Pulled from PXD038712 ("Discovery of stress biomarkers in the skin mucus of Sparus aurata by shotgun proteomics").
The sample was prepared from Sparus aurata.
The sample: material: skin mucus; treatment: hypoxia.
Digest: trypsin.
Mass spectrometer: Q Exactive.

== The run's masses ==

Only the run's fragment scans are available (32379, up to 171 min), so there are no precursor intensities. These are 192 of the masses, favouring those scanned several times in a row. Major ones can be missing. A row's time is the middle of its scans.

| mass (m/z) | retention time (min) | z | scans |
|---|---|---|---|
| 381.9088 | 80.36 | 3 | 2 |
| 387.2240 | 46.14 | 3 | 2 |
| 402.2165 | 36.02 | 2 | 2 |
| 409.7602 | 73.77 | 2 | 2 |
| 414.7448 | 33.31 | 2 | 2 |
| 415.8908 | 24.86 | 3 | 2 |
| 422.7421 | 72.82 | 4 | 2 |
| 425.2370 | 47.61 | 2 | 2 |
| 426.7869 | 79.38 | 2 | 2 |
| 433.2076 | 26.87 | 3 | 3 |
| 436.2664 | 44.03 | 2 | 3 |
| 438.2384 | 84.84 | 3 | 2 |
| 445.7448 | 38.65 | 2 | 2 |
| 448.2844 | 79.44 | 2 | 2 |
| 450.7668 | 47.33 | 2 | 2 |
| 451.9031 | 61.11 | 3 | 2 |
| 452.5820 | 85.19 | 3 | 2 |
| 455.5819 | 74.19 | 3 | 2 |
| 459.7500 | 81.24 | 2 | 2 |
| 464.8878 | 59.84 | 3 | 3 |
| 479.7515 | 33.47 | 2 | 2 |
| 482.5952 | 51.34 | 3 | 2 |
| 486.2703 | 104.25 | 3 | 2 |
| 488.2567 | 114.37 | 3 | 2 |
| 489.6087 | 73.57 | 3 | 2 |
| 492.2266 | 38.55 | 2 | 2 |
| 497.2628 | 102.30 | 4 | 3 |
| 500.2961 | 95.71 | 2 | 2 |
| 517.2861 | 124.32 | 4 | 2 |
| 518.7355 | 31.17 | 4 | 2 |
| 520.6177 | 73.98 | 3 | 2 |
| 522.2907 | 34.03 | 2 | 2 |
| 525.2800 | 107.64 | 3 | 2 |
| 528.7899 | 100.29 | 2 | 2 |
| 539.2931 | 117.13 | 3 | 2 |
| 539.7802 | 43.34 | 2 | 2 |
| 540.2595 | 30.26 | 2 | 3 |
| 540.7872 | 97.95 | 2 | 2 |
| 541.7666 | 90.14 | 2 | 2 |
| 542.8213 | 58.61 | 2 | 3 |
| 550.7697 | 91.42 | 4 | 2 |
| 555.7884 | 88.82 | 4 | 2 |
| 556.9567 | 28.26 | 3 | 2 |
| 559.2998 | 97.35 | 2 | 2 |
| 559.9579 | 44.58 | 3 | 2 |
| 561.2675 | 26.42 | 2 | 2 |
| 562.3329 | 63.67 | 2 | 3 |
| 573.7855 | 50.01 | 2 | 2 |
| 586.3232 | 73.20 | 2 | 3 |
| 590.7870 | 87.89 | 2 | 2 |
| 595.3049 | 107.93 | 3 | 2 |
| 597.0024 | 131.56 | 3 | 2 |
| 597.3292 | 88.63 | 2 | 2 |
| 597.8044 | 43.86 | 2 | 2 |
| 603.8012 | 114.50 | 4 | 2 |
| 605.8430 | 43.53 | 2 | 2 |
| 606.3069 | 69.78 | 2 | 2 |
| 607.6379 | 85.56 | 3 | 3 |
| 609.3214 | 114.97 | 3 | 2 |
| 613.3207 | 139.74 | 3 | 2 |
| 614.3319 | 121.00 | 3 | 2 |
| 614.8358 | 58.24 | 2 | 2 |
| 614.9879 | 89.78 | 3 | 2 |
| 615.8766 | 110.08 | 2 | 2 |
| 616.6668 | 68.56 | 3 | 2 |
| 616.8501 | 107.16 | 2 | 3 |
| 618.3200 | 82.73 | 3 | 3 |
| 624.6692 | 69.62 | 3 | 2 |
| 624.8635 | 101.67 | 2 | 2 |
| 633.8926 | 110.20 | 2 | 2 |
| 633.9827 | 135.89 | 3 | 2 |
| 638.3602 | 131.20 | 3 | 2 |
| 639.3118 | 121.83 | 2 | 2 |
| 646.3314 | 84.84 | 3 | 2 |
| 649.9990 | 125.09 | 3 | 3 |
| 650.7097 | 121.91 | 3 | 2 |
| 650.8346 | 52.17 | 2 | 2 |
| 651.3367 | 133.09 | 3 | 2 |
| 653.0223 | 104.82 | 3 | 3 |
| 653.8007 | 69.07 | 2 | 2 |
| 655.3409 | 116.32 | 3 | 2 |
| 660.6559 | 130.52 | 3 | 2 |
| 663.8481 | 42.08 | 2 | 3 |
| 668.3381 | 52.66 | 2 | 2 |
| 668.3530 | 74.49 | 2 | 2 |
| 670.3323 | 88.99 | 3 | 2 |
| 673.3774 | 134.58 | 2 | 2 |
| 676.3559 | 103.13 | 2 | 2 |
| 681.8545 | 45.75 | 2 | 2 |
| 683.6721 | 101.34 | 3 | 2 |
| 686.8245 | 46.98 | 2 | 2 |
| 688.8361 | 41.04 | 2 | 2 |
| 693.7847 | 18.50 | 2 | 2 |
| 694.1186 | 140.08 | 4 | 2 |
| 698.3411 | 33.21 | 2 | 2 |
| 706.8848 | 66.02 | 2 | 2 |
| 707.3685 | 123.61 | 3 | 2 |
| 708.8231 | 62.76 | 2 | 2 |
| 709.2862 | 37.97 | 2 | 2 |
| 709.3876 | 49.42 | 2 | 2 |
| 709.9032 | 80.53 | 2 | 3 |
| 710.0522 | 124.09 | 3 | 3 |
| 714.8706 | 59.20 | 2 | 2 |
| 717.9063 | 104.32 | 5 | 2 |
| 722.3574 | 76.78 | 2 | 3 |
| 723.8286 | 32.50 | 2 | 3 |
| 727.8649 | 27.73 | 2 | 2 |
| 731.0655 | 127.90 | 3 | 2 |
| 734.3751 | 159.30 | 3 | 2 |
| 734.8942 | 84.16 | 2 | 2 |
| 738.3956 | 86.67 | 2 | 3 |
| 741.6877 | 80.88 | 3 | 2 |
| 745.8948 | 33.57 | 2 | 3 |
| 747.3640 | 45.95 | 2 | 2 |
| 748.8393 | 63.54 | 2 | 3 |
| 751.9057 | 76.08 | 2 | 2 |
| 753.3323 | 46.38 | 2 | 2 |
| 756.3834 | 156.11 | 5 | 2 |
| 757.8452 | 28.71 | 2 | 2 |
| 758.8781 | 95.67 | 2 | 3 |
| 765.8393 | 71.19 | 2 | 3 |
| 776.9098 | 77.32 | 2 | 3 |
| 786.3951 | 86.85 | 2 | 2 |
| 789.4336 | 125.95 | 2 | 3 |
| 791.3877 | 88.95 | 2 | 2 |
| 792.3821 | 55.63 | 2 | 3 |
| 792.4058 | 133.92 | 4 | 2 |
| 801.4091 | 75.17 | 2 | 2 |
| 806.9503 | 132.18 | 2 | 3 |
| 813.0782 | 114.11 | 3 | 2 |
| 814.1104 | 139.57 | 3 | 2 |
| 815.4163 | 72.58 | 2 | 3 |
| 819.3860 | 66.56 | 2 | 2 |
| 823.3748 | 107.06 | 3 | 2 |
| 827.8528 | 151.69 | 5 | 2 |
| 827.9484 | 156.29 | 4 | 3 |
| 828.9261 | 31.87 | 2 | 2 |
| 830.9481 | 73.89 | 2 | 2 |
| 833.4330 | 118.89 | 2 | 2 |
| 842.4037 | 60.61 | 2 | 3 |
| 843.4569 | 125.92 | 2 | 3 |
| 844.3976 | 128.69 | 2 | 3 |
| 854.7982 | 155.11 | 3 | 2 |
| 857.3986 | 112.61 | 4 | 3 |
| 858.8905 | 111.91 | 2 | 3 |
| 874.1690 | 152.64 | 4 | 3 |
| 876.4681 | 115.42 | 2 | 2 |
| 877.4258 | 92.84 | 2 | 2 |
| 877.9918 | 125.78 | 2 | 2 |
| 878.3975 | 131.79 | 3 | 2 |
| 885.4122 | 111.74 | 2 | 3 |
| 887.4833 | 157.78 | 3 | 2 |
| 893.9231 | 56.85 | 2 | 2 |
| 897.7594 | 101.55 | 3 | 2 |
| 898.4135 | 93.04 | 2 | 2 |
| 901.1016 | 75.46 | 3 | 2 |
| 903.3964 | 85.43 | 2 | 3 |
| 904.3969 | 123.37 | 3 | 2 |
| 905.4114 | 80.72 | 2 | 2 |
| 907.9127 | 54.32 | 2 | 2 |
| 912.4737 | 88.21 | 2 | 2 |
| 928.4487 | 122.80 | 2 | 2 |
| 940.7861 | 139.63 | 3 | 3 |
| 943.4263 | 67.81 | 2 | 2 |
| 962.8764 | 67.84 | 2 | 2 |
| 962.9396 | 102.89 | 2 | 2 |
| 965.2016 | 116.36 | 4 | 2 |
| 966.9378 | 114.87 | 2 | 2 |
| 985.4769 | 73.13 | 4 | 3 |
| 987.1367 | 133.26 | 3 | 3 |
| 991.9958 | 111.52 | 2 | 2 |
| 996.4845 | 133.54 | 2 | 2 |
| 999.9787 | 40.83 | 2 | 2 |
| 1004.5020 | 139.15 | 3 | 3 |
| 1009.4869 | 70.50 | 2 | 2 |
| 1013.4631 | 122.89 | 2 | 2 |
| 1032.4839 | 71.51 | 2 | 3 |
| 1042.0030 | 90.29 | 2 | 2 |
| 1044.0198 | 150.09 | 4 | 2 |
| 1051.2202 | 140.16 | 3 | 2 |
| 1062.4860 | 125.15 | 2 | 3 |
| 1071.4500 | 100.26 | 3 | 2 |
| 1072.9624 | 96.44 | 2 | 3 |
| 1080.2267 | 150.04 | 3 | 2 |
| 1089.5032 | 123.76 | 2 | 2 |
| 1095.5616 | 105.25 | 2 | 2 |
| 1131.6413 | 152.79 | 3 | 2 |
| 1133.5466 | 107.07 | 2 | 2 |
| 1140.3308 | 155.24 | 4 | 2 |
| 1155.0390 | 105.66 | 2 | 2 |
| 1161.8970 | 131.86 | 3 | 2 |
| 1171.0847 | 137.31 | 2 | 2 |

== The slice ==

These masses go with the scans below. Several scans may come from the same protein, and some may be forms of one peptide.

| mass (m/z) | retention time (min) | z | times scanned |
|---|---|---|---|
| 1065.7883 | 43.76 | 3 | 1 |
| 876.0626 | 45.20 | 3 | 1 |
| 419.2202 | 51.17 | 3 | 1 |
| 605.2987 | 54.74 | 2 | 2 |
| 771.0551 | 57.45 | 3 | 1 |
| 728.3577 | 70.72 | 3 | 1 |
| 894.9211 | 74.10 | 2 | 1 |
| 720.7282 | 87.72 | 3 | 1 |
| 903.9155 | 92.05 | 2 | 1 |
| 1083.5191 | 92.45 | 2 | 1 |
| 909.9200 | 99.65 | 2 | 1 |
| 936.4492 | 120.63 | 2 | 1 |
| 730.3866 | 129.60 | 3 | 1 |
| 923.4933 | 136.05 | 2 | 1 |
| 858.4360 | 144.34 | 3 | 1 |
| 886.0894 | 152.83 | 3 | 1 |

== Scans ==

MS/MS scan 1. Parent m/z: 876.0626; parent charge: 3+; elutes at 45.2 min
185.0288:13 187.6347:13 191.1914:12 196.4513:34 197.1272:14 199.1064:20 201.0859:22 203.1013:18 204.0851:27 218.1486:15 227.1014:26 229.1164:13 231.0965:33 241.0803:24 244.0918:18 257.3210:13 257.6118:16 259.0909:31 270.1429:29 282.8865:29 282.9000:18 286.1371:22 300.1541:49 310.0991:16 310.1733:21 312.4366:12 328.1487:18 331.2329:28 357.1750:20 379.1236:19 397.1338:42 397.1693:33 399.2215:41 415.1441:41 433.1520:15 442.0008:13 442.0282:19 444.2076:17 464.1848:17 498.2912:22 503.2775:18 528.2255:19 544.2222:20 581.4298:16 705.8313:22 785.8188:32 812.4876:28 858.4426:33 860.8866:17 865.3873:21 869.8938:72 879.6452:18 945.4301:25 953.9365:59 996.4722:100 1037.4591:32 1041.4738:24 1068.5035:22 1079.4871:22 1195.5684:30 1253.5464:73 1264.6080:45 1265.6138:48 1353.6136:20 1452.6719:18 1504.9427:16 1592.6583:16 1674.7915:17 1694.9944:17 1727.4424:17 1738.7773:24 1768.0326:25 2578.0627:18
Assignments: 218.15 y2 +AK | 331.23 y3 +L | 996.47 y9 | 1195.57 y12 +GAA | 1738.78 y17 | 869.89 y17^2+ | 953.94 y19^2+ +PA | 259.09 b2 +EE | 433.15 b4 +SS | 860.89 y17-H2O^2+ | 945.43 y19-NH3^2+ | 241.08 b2-H2O | 415.14 b4-H2O | 528.23 b5-H2O | 231.10 a2 | 244.09 int DGA | 300.15 int DLA | 328.15 int PET | 464.18 int PHND | 544.22 int PETTD
Peptide matches:
1. EESSLSSPAPETTDGAAPHNDSDLAK 90%
Protein: PR/SET domain 2 (PRDM2, A0A671W6G3)

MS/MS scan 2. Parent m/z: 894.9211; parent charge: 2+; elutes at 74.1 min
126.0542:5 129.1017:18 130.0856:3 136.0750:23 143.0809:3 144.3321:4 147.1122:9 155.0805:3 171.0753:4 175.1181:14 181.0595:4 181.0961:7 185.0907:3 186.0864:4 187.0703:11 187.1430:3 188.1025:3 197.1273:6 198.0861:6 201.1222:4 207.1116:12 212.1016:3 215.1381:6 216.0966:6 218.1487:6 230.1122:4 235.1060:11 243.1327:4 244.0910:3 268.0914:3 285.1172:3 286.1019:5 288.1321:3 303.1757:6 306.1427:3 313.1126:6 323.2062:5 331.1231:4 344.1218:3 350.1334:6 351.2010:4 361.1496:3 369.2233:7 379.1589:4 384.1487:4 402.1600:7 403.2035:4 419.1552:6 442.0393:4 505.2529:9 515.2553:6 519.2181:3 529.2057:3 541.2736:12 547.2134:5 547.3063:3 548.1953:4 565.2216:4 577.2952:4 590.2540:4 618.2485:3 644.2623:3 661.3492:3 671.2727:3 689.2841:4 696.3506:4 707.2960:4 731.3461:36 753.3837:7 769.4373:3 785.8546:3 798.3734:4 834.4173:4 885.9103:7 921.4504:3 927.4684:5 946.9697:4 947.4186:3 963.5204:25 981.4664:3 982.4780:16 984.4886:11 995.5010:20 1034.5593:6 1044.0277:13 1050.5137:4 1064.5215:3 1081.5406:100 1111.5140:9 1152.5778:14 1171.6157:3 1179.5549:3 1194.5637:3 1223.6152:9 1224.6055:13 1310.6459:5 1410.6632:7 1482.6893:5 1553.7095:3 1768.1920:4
Assignments: 147.11 y1 +K | 218.15 y2 +A | 547.31 y5 +SEL | 661.35 y6 +N | 982.48 y9 +GTY | 1111.51 y10 +E | 1224.61 y11 +L | 1410.66 y13 +GE | 216.10 b2 +QS | 379.16 b3 +Y | 565.22 b5 +GE | 129.10 y1-H2O | 130.09 y1-NH3 | 201.12 y2-NH3 | 198.09 b2-H2O | 361.15 b3-H2O | 419.16 b4-NH3 | 547.21 b5-H2O | 548.20 b5-NH3 | 188.10 a2 | 885.91 p-H2O^2+ | 313.11 int NSE-H2O | 331.12 int NSE | 350.13 int YGE | 136.08 imm(Y)
Peptide matches:
1. QSYGELEGTYNSELAK 99%
Protein: Myotubularin related protein 6 (MTMR6, A0A671WC50)

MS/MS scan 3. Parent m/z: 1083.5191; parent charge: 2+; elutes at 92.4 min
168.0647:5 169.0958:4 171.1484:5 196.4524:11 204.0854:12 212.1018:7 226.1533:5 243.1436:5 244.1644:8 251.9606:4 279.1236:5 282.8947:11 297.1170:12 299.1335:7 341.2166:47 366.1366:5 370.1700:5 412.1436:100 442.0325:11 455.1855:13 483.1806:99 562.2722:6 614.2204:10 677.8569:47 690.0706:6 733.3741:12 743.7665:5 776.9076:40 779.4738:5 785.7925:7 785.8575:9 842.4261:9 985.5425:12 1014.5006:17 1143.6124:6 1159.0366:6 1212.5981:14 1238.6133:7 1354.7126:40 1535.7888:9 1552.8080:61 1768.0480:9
Assignments: 244.16 y2 +PK | 341.22 y3 +P | 985.54 y9 | 1143.61 y11 +SA | 1354.71 y13 +PN | 677.86 y13^2+ | 1552.81 y15 +PT | 776.91 y15^2+ | 842.43 y16^2+ +M | 297.12 b3 +(-17.03)-QGQ | 412.14 b4 +D | 483.18 b5 +A | 614.22 b6 +M | 226.15 y2-H2O | 1535.79 y15-NH3 | 455.19 a5 | 212.10 int PN | 243.14 int NK | 299.13 int PNS | 370.17 int PNSA
Peptide matches:
1. (-17.03)-QGQDAMPTPNSAMSALNKPPK 90%
Protein: Microtubule-associated protein RP/EB family member 1 (MAPRE1, A0A671Z0T7)

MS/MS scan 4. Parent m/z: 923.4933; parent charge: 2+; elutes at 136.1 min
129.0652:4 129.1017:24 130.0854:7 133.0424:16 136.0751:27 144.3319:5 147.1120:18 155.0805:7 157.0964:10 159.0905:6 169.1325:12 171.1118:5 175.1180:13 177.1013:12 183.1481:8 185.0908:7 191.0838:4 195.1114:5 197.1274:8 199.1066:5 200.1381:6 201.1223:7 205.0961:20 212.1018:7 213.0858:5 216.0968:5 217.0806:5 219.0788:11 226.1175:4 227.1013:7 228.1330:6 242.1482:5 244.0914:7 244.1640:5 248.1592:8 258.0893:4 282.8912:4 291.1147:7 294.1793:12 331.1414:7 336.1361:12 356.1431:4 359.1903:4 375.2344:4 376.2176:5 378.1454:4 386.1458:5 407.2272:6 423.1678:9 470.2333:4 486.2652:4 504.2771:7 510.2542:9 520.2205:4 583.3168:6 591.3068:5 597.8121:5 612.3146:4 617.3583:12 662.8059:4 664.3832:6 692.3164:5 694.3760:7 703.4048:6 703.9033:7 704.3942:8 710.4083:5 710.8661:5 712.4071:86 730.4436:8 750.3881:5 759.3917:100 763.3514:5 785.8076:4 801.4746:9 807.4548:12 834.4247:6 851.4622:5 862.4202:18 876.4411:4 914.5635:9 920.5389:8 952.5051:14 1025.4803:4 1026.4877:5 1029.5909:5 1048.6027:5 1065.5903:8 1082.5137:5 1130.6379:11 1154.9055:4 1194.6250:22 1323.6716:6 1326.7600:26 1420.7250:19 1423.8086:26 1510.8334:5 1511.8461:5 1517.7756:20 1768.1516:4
Assignments: 147.11 y1 +K | 248.16 y2 +T | 376.22 y3 +Q | 504.28 y4 +Q | 617.36 y5 +L | 730.44 y6 +L | 801.47 y7 +A | 914.56 y8 +I | 1029.59 y9 +D | 1130.64 y10 +T | 1326.76 y12 +PV | 1423.81 y13 +P | 712.41 y13^2+ | 1510.83 y14 +S | 205.10 b2 +GF | 336.14 b3 +M | 423.17 b4 +S | 520.22 b5 +P | 129.10 y1-H2O | 130.09 y1-NH3 | 359.19 y3-NH3 | 486.27 y4-H2O | 703.40 y13-H2O^2+ | 177.10 a2 | 294.18 int PPV | 510.25 int PPVTD | 703.90 y13-H2O^2+ M+1 | 1511.85 y14 M+1
Peptide matches:
1. GFMSPPVTDIALLQQTK 99%
Protein: Oxygen-dependent coproporphyrinogen-III oxidase, mitochondrial (CPOX, A0A671YYS3)

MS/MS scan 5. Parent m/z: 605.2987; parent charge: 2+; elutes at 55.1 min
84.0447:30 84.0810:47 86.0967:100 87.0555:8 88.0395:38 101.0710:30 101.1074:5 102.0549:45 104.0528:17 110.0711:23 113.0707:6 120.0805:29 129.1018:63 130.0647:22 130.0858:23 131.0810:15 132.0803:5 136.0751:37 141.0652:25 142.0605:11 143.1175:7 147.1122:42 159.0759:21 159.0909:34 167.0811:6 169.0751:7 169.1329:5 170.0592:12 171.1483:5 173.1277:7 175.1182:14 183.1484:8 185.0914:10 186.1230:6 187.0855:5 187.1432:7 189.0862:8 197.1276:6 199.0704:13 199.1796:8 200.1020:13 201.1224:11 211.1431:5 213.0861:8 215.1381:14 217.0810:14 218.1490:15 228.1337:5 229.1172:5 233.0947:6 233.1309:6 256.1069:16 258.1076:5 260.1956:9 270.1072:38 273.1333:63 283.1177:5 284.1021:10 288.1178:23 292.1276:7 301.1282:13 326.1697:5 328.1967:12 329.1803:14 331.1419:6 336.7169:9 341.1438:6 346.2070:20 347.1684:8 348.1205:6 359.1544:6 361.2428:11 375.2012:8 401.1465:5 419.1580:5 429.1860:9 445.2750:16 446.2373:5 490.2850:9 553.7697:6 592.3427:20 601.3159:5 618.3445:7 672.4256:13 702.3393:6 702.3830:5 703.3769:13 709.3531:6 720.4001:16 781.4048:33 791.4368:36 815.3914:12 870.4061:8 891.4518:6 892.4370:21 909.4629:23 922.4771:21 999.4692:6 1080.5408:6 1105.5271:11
Assignments: 147.11 y1 +K | 218.15 y2 +A | 346.21 y3 +Q | 445.28 y4 +V | 592.34 y5 +F | 720.40 y6 +Q | 791.44 y7 +A | 922.48 y8 +M | 159.08 b2 +AS | 288.12 b3 +E | 419.16 b4 +M | 129.10 y1-H2O | 130.09 y1-NH3 | 201.12 y2-NH3 | 328.20 y3-H2O | 329.18 y3-NH3 | 703.38 y6-NH3 | 141.07 b2-H2O | 270.11 b3-H2O | 401.15 b4-H2O | 131.08 a2 | 331.14 int MAQ | 347.17 int AQF | 348.12 int SEM | 375.20 int QFV | 446.24 int AQFV | 84.04 imm(E-H2O) | 84.08 imm(K-NH3) | 101.07 imm(Q) | 101.11 imm(K) | 102.05 imm(E) | 104.05 imm(M) | 120.08 imm(F)
Peptide matches:
1. ASEMAQFVQAK 99%
Protein: Supervillin d (svild, A0A671UP99)

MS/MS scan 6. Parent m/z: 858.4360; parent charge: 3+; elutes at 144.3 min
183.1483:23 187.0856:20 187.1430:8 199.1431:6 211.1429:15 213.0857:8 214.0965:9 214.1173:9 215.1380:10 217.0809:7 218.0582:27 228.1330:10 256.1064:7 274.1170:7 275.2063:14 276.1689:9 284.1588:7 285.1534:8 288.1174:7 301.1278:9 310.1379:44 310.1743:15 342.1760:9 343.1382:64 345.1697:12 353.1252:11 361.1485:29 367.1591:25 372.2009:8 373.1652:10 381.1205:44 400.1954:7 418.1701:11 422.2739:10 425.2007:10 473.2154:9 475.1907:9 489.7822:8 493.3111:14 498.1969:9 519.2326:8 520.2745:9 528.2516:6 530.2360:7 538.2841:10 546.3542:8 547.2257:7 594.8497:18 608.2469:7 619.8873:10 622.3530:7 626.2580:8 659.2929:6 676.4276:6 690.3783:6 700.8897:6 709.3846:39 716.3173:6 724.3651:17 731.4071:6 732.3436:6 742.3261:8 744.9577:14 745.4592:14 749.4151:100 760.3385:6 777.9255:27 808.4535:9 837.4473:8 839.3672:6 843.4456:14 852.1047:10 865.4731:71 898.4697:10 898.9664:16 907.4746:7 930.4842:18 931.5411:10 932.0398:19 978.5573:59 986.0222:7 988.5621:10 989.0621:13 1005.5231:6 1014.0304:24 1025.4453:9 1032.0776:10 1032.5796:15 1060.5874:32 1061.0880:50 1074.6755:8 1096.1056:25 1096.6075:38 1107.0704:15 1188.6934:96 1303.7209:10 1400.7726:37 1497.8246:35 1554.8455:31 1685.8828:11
Assignments: none made
Peptide matches: no reliable match

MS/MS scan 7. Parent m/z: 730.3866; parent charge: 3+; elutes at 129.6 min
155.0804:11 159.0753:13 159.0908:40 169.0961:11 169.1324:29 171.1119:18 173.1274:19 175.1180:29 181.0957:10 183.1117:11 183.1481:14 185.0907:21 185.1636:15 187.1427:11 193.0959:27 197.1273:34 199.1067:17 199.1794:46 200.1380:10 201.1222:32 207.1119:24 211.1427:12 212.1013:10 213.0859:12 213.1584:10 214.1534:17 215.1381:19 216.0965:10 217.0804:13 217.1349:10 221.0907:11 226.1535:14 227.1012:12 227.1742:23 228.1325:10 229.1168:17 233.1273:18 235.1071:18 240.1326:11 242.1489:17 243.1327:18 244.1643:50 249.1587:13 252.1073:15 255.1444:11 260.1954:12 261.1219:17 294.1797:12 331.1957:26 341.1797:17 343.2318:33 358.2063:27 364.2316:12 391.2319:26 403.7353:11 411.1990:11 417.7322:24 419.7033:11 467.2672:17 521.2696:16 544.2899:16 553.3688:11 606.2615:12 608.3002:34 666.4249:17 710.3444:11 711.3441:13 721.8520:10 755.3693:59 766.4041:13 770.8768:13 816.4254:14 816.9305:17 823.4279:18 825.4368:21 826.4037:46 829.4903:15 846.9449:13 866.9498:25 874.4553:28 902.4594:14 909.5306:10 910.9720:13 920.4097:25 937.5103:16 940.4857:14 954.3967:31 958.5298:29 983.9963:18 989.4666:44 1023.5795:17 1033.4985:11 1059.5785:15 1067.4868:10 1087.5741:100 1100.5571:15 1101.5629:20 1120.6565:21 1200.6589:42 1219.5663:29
Assignments: 244.16 y2 +PK | 358.21 y3 +N | 521.27 y4 +Y | 608.30 y5 +S | 755.37 y6 +F | 826.40 y7 +A | 989.47 y8 +Y | 227.17 b2 +LL | 666.42 b6 | 829.49 b7 +Y | 958.53 b8 +E | 1087.57 b9 +E | 544.29 b9^2+ | 1200.66 b10 +L | 226.15 y2-H2O | 341.18 y3-NH3 | 199.18 a2 | 1059.58 a9
Peptide matches:
1. LLRPVSYEELYAFSYNPK 90%
Protein: Myotubularin related protein 6 (MTMR6, A0A671WC50)

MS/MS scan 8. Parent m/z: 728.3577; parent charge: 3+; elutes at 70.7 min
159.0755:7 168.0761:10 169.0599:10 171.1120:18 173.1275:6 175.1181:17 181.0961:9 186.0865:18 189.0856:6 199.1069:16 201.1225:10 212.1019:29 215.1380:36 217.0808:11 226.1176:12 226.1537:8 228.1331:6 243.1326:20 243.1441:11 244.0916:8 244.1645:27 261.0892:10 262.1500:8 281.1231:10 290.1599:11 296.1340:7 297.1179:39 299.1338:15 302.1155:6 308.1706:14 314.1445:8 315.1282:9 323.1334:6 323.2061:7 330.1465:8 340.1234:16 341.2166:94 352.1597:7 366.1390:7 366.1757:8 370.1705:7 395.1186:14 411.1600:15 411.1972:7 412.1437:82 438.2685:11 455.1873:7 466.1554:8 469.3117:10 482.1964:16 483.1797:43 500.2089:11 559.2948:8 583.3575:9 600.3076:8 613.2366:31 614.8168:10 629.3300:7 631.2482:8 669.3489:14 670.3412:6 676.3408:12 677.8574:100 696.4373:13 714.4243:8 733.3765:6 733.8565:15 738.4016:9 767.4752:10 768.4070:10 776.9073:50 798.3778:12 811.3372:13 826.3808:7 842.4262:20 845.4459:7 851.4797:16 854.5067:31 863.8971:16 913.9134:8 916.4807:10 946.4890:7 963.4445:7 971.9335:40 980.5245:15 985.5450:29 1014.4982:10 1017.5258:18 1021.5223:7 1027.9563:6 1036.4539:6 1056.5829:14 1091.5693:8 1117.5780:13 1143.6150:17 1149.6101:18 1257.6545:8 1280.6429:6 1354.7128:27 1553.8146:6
Relative to scan 3, the neutral mass is about 17.03 Da heavier. Shared peaks include that scan's y2, y3, y9, y11, y13, y13^2+, y15^2+ and y16^2+. Moved by the same mass: that scan's b3 to 314.14, b5 to 500.21, b6 to 631.25.
Assignments: 244.16 y2 +PK | 341.22 y3 +P | 171.11 y3^2+ | 469.31 y4 +K | 583.36 y5 +N | 696.44 y6 +L | 767.48 y7 +A | 854.51 y8 +S | 985.55 y9 +M | 1056.58 y10 +A | 1143.62 y11 +S | 1257.65 y12 +N | 629.33 y12^2+ | 1354.71 y13 +P | 677.86 y13^2+ | 776.91 y15^2+ +PT | 842.43 y16^2+ +M | 186.09 b2 +QG | 314.14 b3 +Q | 500.21 b5 +DA | 631.25 b6 +M | 226.15 y2-H2O | 323.21 y3-H2O | 669.35 y13-NH3^2+ | 168.08 b2-H2O | 169.06 b2-NH3 | 296.13 b3-H2O | 297.12 b3-NH3 | 411.16 b4-H2O | 412.14 b4-NH3 | 482.20 b5-H2O | 483.18 b5-NH3 | 613.24 b6-H2O | 811.34 b8-H2O | 159.08 int SA | 181.10 int PT-H2O | 199.11 int PT | 212.10 int PN | 228.13 int LN | 243.14 int NK | 244.09 int QD | 281.12 int PNS-H2O | 299.13 int PNS | 315.13 int QDA | 330.15 int MPT | 370.17 int PNSA
Peptide matches:
1. QGQDAMPTPNSAMSALNKPPK 99%
Protein: Microtubule-associated protein RP/EB family member 1 (MAPRE1, A0A671Z0T7)

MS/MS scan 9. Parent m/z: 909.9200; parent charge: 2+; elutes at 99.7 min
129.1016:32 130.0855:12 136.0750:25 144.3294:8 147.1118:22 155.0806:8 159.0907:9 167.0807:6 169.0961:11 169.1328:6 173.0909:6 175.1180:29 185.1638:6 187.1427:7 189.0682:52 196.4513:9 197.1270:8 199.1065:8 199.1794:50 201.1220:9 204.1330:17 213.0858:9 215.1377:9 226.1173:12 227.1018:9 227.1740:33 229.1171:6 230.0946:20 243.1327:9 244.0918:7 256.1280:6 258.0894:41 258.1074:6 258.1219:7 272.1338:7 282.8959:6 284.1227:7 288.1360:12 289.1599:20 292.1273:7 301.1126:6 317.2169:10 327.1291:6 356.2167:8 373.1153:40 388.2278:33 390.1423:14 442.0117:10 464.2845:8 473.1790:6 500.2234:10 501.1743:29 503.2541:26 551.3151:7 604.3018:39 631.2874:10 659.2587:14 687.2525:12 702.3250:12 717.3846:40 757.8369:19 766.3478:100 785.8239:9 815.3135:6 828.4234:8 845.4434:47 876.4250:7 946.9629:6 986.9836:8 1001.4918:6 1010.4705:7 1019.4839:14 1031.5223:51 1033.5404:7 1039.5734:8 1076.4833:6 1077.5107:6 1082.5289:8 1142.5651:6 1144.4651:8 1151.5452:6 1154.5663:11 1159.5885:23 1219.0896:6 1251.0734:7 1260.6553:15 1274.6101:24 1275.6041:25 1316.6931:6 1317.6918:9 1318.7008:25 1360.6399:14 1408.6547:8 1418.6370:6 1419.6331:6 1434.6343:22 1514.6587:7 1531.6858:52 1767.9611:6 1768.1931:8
Assignments: 175.12 y1 +R | 289.16 y2 +N | 388.23 y3 +V | 503.25 y4 +D | 604.30 y5 +T | 717.38 y6 +L | 845.44 y7 +Q | 1031.52 y8 +W | 1159.59 y9 +Q | 1274.61 y10 +D | 1434.63 y11 +C(+57.02) | 1531.69 y12 +P | 766.35 y12^2+ | 189.07 b2 +MG | 288.14 b3 +V | 272.13 y2-NH3 | 828.42 y7-NH3 | 1514.66 y12-NH3 | 757.84 y12-NH3^2+ | 169.13 int VP-CO | 187.14 int LT-CO | 197.13 int VP | 215.14 int LT | 230.09 int PC(+57.02)-CO | 244.09 int DQ | 258.09 int PC(+57.02) | 373.12 int PC(+57.02)D | 501.17 int PC(+57.02)DQ | 687.25 int PC(+57.02)DQW | 815.31 int PC(+57.02)DQWQ | 159.09 imm(W) | 1275.60 y10 M+1
Peptide matches:
1. MGVPC(+57.02)DQWQLTDVNR 99%
Protein: Myotubularin related protein 6 (MTMR6, A0A671WC50)

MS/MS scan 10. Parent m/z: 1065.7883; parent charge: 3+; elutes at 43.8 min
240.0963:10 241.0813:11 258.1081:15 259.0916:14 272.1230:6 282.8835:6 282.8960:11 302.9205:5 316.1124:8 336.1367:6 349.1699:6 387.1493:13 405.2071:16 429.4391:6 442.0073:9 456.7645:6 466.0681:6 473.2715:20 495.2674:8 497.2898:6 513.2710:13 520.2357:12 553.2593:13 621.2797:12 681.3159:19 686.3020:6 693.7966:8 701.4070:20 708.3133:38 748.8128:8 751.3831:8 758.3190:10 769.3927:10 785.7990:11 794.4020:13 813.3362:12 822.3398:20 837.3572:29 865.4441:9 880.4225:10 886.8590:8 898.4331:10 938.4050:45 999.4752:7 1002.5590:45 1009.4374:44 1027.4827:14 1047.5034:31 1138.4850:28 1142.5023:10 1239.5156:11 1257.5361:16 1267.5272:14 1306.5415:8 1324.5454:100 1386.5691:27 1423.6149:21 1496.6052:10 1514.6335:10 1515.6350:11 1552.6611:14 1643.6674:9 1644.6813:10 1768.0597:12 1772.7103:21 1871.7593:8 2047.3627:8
Assignments: 405.21 y3 +TER | 520.24 y4 +D | 621.28 y5 +T | 708.31 y6 +S | 837.36 y7 +E | 938.41 y8 +T | 1009.44 y9 +A | 1138.49 y10 +E | 1267.53 y11 +E | 1324.55 y12 +G | 1423.61 y13 +V | 1552.66 y14 +E | 513.27 b4 | 769.39 b6 +QQ | 898.43 b7 +E | 1027.48 b8 +E | 1142.50 b9 +D | 1257.54 b10 +D | 1386.57 b11 +E | 693.80 b11^2+ | 1514.63 b12 +Q | 1643.67 b13 +E | 822.34 b13^2+ | 1772.71 b14 +E | 886.86 b14^2+ | 1871.76 b15 +V | 1306.54 y12-H2O | 495.27 b4-H2O | 751.38 b6-H2O | 880.42 b7-H2O | 1239.52 b10-H2O | 1496.61 b12-H2O | 748.81 b12-H2O^2+ | 813.34 b13-H2O^2+ | 999.48 a8 | 240.10 int QE-H2O | 241.08 int EE-H2O | 258.11 int QE | 259.09 int EE | 316.11 int GEE | 387.15 int QEE | 1515.64 b12 M+1 | 1644.68 b13 M+1
Peptide matches:
1. EVQRQQEEDDEQEEVGEEATESTDTER 85%
Protein: Myotubularin related protein 6 (MTMR6, A0A671WC50)

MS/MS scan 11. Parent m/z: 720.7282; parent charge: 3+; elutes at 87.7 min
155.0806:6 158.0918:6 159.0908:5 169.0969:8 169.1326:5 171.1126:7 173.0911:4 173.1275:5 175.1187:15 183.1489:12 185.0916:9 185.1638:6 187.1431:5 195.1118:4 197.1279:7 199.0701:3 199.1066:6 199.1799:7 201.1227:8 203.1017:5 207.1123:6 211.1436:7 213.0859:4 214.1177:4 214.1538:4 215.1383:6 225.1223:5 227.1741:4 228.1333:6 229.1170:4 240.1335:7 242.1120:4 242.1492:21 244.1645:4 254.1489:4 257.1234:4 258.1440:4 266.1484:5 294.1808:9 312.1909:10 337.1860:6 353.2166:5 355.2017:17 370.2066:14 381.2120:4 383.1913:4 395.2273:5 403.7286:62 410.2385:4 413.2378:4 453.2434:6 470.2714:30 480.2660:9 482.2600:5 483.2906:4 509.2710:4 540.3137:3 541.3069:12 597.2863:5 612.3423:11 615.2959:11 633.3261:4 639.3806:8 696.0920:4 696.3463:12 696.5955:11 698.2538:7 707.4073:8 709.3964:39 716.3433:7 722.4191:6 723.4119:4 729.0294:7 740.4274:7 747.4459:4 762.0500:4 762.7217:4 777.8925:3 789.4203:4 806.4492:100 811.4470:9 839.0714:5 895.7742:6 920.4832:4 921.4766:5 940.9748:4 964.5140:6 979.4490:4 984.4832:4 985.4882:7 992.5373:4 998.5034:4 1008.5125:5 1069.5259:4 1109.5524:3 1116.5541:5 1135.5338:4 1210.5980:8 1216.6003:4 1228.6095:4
Assignments: 175.12 y1 +R | 470.27 y4 +PPT | 541.31 y5 +A | 612.34 y6 +A | 709.40 y7 +P | 355.20 y7^2+ | 806.45 y8 +P | 403.73 y8^2+ | 921.48 y9 +D | 1008.51 y10 +S | 1109.55 y11 +T | 1210.60 y12 +T | 242.15 b2 +LQ | 370.21 b3 +Q | 483.29 b4 +L | 540.31 b5 +G | 639.38 b6 +V | 740.43 b7 +T | 158.09 y1-NH3 | 453.24 y4-NH3 | 789.42 y8-NH3 | 597.29 y12-NH3^2+ | 225.12 b2-NH3 | 722.42 b7-H2O | 214.15 a2 | 169.10 int PA | 171.11 int LG | 173.13 int VT-CO | 183.15 int PI-CO | 185.09 int DP-CO | 187.14 int IT-CO | 195.11 int PP | 197.13 int IT-H2O | 199.11 int TP | 201.12 int VT | 203.10 int TT | 211.14 int PI | 213.09 int DP | 215.14 int IT | 240.13 int PAA | 257.12 int QQ | 258.14 int GVT | 266.15 int PPA | 294.18 int TPI-H2O | 312.19 int TPI | 337.19 int PPAA | 413.24 int TPIT | 615.30 int PITTSD
Peptide matches:
1. LQQLGVTPITTSDPPAAPPTR 99%
Protein: Myotubularin related protein 6 (MTMR6, A0A671WC50)

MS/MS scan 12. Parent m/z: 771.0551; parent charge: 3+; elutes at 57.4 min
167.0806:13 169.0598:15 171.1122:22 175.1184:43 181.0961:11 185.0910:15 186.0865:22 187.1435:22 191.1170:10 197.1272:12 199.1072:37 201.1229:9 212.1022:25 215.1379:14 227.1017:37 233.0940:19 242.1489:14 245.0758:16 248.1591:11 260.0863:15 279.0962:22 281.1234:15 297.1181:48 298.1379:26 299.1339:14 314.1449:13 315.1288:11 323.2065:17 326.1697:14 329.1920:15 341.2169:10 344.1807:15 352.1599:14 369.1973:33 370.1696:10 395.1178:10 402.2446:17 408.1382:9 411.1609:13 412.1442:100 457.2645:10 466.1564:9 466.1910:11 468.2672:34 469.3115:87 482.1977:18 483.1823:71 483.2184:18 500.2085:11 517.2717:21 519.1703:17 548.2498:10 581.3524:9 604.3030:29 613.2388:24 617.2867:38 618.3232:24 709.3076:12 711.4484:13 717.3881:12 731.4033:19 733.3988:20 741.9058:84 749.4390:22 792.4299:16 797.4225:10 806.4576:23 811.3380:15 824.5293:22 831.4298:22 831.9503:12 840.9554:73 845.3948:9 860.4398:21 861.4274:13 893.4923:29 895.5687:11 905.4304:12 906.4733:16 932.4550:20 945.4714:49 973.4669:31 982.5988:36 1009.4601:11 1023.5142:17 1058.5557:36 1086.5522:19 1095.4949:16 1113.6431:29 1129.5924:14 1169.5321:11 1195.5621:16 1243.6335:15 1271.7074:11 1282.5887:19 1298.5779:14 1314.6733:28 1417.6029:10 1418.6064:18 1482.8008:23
Against scan 8, this peptide measures about 128.09 Da heavier. Recurring here: scan 8's b2, b3 and b5. Shifted by that mass: that scan's y3 to 469.31 (y4 here), y5 to 711.45 (y6 here), y6 to 824.53 (y7 here), y7 to 895.57 (y8 here), y8 to 982.60 (y9 here).
Assignments: 469.31 y4 | 711.45 y6 +NK | 824.53 y7 +L | 895.57 y8 +A | 982.60 y9 +S | 1113.64 y10 +M | 1271.71 y12 +SA | 1482.80 y14 +PN | 741.91 y14^2+ | 792.43 y15^2+ +T | 840.96 y16^2+ +P | 906.47 y17^2+ +M | 186.09 b2 +QG | 314.14 b3 +Q | 500.21 b5 +DA | 733.40 y14-NH3^2+ | 831.95 y16-H2O^2+ | 169.06 b2-NH3 | 297.12 b3-NH3 | 411.16 b4-H2O | 412.14 b4-NH3 | 482.20 b5-H2O | 483.18 b5-NH3 | 613.24 b6-H2O | 811.34 b8-H2O | 281.12 int PNS-H2O | 299.13 int PNS | 315.13 int QDA | 323.21 int KPP | 370.17 int PNSA
Peptide matches:
1. QGQDAMPTPNSAMSALNKPPKK 99%
Protein: Microtubule-associated protein RP/EB family member 1 (MAPRE1, A0A671Z0T7)
Looks chimeric with: EMSGDYELTSTPGR, charge 2, m/z 771.84; its peaks: 175.12 y1 | 329.19 y3 | 517.27 y5 | 731.40 y7 | 860.44 y8 | 1195.56 y11 | 1282.59 y12

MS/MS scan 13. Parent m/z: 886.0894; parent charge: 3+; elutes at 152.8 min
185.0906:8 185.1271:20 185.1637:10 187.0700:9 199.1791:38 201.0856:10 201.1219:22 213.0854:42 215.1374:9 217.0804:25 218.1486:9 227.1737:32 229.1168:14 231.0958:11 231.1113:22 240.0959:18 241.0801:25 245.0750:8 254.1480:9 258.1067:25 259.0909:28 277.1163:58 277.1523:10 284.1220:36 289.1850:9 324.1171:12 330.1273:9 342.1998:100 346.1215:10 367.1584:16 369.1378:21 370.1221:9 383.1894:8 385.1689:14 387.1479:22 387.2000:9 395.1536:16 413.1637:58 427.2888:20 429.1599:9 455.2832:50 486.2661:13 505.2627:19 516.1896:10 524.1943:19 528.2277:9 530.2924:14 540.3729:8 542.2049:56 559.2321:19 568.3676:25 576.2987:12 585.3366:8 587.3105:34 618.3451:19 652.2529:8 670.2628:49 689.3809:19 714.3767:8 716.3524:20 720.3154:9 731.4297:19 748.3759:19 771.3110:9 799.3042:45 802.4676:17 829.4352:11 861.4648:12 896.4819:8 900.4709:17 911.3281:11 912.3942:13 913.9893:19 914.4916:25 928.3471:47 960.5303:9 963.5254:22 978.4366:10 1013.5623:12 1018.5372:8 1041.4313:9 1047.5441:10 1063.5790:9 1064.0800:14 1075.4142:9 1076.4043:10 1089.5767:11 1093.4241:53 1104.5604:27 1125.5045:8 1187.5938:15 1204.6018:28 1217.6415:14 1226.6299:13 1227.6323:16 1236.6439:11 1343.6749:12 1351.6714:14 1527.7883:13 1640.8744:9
Assignments: 1093.42 y9 | 227.17 b2 +II | 342.20 b3 +D | 455.28 b4 +I | 568.37 b5 +L | 731.43 b6 +Y | 802.47 b7 +A | 1018.54 b9 +TD | 1204.60 b11 +EG | 1351.67 b12 +F | 277.12 y2-H2O | 1075.41 y9-H2O | 1076.40 y9-NH3 | 199.18 a2 | 427.29 a4 | 540.37 a5 | 284.12 int PDA | 330.13 int AEE | 346.12 int TDE | 369.14 int EEQ-H2O | 387.15 int EEQ | 413.16 int PDAE | 505.26 int DILY | 516.19 int EEQE | 542.20 int PDAEE | 670.26 int PDAEEQ
Peptide matches:
1. IIDILYATDEGFVIPDAEEQEEF 90%
Protein: Microtubule-associated protein RP/EB family member 1 (MAPRE1, A0A671Z0T7)
Looks chimeric with: ALSEETVVSVLSTLHEVLGSSLDAAK, charge 3, m/z 885.81; its peaks: 185.13 b2 | 218.15 y2 | 289.19 y3 | 748.38 y8 | 861.46 y9 | 960.53 y10 | 1089.58 y11 | 1226.63 y12 | 1527.79 y15 | 1640.87 y16

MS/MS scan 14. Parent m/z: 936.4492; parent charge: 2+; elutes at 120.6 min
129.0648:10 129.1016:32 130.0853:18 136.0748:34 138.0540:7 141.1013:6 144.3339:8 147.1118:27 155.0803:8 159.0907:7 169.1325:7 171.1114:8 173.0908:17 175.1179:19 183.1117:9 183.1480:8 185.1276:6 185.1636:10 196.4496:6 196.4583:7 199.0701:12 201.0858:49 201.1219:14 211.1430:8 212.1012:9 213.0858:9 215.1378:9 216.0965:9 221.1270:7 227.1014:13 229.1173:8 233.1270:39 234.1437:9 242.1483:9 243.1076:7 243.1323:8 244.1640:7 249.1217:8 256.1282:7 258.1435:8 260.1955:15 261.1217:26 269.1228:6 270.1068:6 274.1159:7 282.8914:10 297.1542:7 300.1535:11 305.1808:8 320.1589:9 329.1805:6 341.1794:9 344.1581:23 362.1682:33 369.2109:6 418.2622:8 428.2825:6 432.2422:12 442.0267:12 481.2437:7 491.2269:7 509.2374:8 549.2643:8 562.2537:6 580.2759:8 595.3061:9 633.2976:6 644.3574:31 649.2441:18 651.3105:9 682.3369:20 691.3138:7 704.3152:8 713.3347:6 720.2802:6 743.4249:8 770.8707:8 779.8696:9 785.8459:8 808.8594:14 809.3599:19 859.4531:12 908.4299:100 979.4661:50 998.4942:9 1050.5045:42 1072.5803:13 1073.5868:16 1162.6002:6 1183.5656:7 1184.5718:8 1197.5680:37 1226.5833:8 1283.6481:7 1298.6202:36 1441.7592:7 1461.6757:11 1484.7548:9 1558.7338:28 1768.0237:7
Assignments: 147.11 y1 +K | 260.20 y2 +L | 432.24 y4 +GD | 595.31 y5 +Y | 682.34 y6 +S | 908.43 y8 +PE | 979.47 y9 +A | 1050.50 y10 +A | 1197.57 y11 +F | 1298.62 y12 +T | 1461.68 y13 +Y | 1558.73 y14 +P | 779.87 y14^2+ | 201.09 b2 +AE | 129.10 y1-H2O | 130.09 y1-NH3 | 770.87 y14-H2O^2+ | 173.09 a2 | 320.16 int TFA | 344.16 int PYT-H2O | 362.17 int PYT | 509.24 int PYTF | 580.28 int PYTFA | 649.24 int PESYGD | 651.31 int PYTFAA | 136.07 imm(Y)
Peptide matches:
1. AELPYTFAAPESYGDLK 90%
Protein: NOP14 nucleolar protein homolog (yeast) (NOP14, A0A671VRW1)

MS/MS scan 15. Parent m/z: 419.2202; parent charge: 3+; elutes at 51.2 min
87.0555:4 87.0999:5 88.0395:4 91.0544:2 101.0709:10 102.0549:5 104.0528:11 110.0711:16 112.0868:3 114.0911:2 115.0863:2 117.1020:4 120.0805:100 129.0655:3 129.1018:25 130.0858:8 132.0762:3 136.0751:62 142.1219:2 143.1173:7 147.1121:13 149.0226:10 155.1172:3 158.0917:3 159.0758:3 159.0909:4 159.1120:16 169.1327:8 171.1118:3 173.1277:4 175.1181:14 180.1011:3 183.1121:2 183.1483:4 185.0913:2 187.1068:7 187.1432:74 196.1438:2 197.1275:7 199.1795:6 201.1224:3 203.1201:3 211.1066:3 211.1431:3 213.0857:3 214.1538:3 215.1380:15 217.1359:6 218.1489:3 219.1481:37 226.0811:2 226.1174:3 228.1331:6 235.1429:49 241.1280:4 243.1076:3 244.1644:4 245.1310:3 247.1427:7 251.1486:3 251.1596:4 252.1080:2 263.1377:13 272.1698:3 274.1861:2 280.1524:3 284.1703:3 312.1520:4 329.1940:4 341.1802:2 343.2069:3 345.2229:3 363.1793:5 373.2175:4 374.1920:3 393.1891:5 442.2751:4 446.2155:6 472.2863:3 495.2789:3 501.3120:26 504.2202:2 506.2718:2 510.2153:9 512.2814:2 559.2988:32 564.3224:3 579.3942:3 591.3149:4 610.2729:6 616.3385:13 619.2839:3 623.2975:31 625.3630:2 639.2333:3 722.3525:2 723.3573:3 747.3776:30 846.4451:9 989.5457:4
Assignments: 147.11 y1 +K | 244.16 y2 +P | 501.31 y4 +TR | 251.16 y4^2+ | 616.34 y5 +D | 747.38 y6 +M | 374.19 y6^2+ | 846.45 y7 +V | 247.14 b2 +FV | 129.10 y1-H2O | 130.09 y1-NH3 | 219.15 a2 | 504.22 int MDTR | 88.04 imm(D) | 104.05 imm(M) | 112.09 imm(R-NH3) | 120.08 imm(F) | 136.08 imm(Y)
Peptide matches:
1. FVYVMDTRPK 99%
Protein: Myotubularin related protein 6 (MTMR6, A0A671WC50)

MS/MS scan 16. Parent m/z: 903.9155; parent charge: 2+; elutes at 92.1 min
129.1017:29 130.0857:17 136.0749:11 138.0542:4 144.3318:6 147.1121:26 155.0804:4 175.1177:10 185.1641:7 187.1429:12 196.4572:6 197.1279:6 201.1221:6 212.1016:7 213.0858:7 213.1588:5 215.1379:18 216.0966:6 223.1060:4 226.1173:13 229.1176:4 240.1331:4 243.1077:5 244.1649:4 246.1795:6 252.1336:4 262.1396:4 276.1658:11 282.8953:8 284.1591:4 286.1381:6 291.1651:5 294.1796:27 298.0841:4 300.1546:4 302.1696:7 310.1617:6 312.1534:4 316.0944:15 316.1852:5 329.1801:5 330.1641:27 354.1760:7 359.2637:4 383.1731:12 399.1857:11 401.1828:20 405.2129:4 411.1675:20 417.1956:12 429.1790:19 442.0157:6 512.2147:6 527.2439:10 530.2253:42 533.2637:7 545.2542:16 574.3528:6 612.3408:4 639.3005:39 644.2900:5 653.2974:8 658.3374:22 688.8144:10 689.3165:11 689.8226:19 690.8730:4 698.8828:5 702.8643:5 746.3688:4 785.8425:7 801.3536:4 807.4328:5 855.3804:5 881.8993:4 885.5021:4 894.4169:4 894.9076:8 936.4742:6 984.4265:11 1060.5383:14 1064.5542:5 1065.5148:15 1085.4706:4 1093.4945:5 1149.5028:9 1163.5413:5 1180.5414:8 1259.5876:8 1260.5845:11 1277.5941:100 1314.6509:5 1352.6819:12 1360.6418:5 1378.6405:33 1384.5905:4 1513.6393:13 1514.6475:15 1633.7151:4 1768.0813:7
Assignments: 147.11 y1 +K | 294.18 y2 +F | 807.43 y6 | 936.47 y7 +E | 1065.51 y8 +E | 533.26 y8^2+ | 1180.54 y9 +D | 1277.59 y10 +P | 639.30 y10^2+ | 1378.64 y11 +T | 689.82 y11^2+ | 746.37 y12^2+ +I | 316.09 b3 +C(+39.99)AT | 429.18 b4 +I | 530.23 b5 +T | 1384.59 b12 | 1513.64 b13 +E | 129.10 y1-H2O | 130.09 y1-NH3 | 405.21 y3-H2O | 1259.59 y10-H2O | 1360.64 y11-H2O | 298.08 b3-H2O | 411.17 b4-H2O | 512.21 b5-H2O | 401.18 a4 | 894.91 p-H2O^2+ | 187.14 int TI-CO | 197.13 int TI-H2O | 201.12 int VE-CO | 213.09 int PD | 215.14 int TI | 229.12 int VE | 316.19 int TIT | 1260.58 y10-H2O M+1 | 1514.65 b13 M+1
Peptide matches:
1. C(+39.99)ATITPDEERVEEFK 70%
Protein: isocitrate dehydrogenase (NADP(+)) (IDH2, A0A671WT70), if the peptide is right

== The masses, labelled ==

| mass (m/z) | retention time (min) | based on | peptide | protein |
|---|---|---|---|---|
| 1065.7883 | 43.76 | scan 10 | EVQRQQEEDDEQEEVGEEATESTDTER | MTMR6 |
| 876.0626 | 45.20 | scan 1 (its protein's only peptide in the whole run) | EESSLSSPAPETTDGAAPHNDSDLAK | PRDM2 (rests on one peptide) |
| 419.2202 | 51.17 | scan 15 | FVYVMDTRPK | MTMR6 |
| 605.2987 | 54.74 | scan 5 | ASEMAQFVQAK | svild |
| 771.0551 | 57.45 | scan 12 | QGQDAMPTPNSAMSALNKPPKK | MAPRE1 |
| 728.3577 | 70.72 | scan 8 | QGQDAMPTPNSAMSALNKPPK | MAPRE1 |
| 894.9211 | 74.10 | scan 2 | QSYGELEGTYNSELAK | MTMR6 |
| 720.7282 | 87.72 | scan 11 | LQQLGVTPITTSDPPAAPPTR | MTMR6 |
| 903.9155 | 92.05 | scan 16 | C(+39.99)ATITPDEERVEEFK (uncertain) | IDH2, if the peptide is right |
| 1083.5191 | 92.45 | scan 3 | (-17.03)-QGQDAMPTPNSAMSALNKPPK | MAPRE1 |
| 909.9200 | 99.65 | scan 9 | MGVPC(+57.02)DQWQLTDVNR | MTMR6 |
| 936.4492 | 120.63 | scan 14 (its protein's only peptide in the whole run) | AELPYTFAAPESYGDLK | NOP14 (rests on one peptide) |
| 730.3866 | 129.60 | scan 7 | LLRPVSYEELYAFSYNPK | MTMR6 |
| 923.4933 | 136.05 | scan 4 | GFMSPPVTDIALLQQTK | CPOX |
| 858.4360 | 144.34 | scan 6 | unassigned | - |
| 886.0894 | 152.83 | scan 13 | IIDILYATDEGFVIPDAEEQEEF | MAPRE1 |

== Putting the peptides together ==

- Scans 2, 7, 9, 10, 11 and 15: 6 peptides of Myotubularin related protein 6 (MTMR6, A0A671WC50). These scans cover residues 110-127, 149-163, 245-254, 550-570, 596-622 and 635-650 of its 667 residues.
- Scans 3, 8, 12 and 13: 3 peptides of Microtubule-associated protein RP/EB family member 1 (MAPRE1, A0A671Z0T7). These scans cover residues 131-152 and 236-258 of its 258 residues.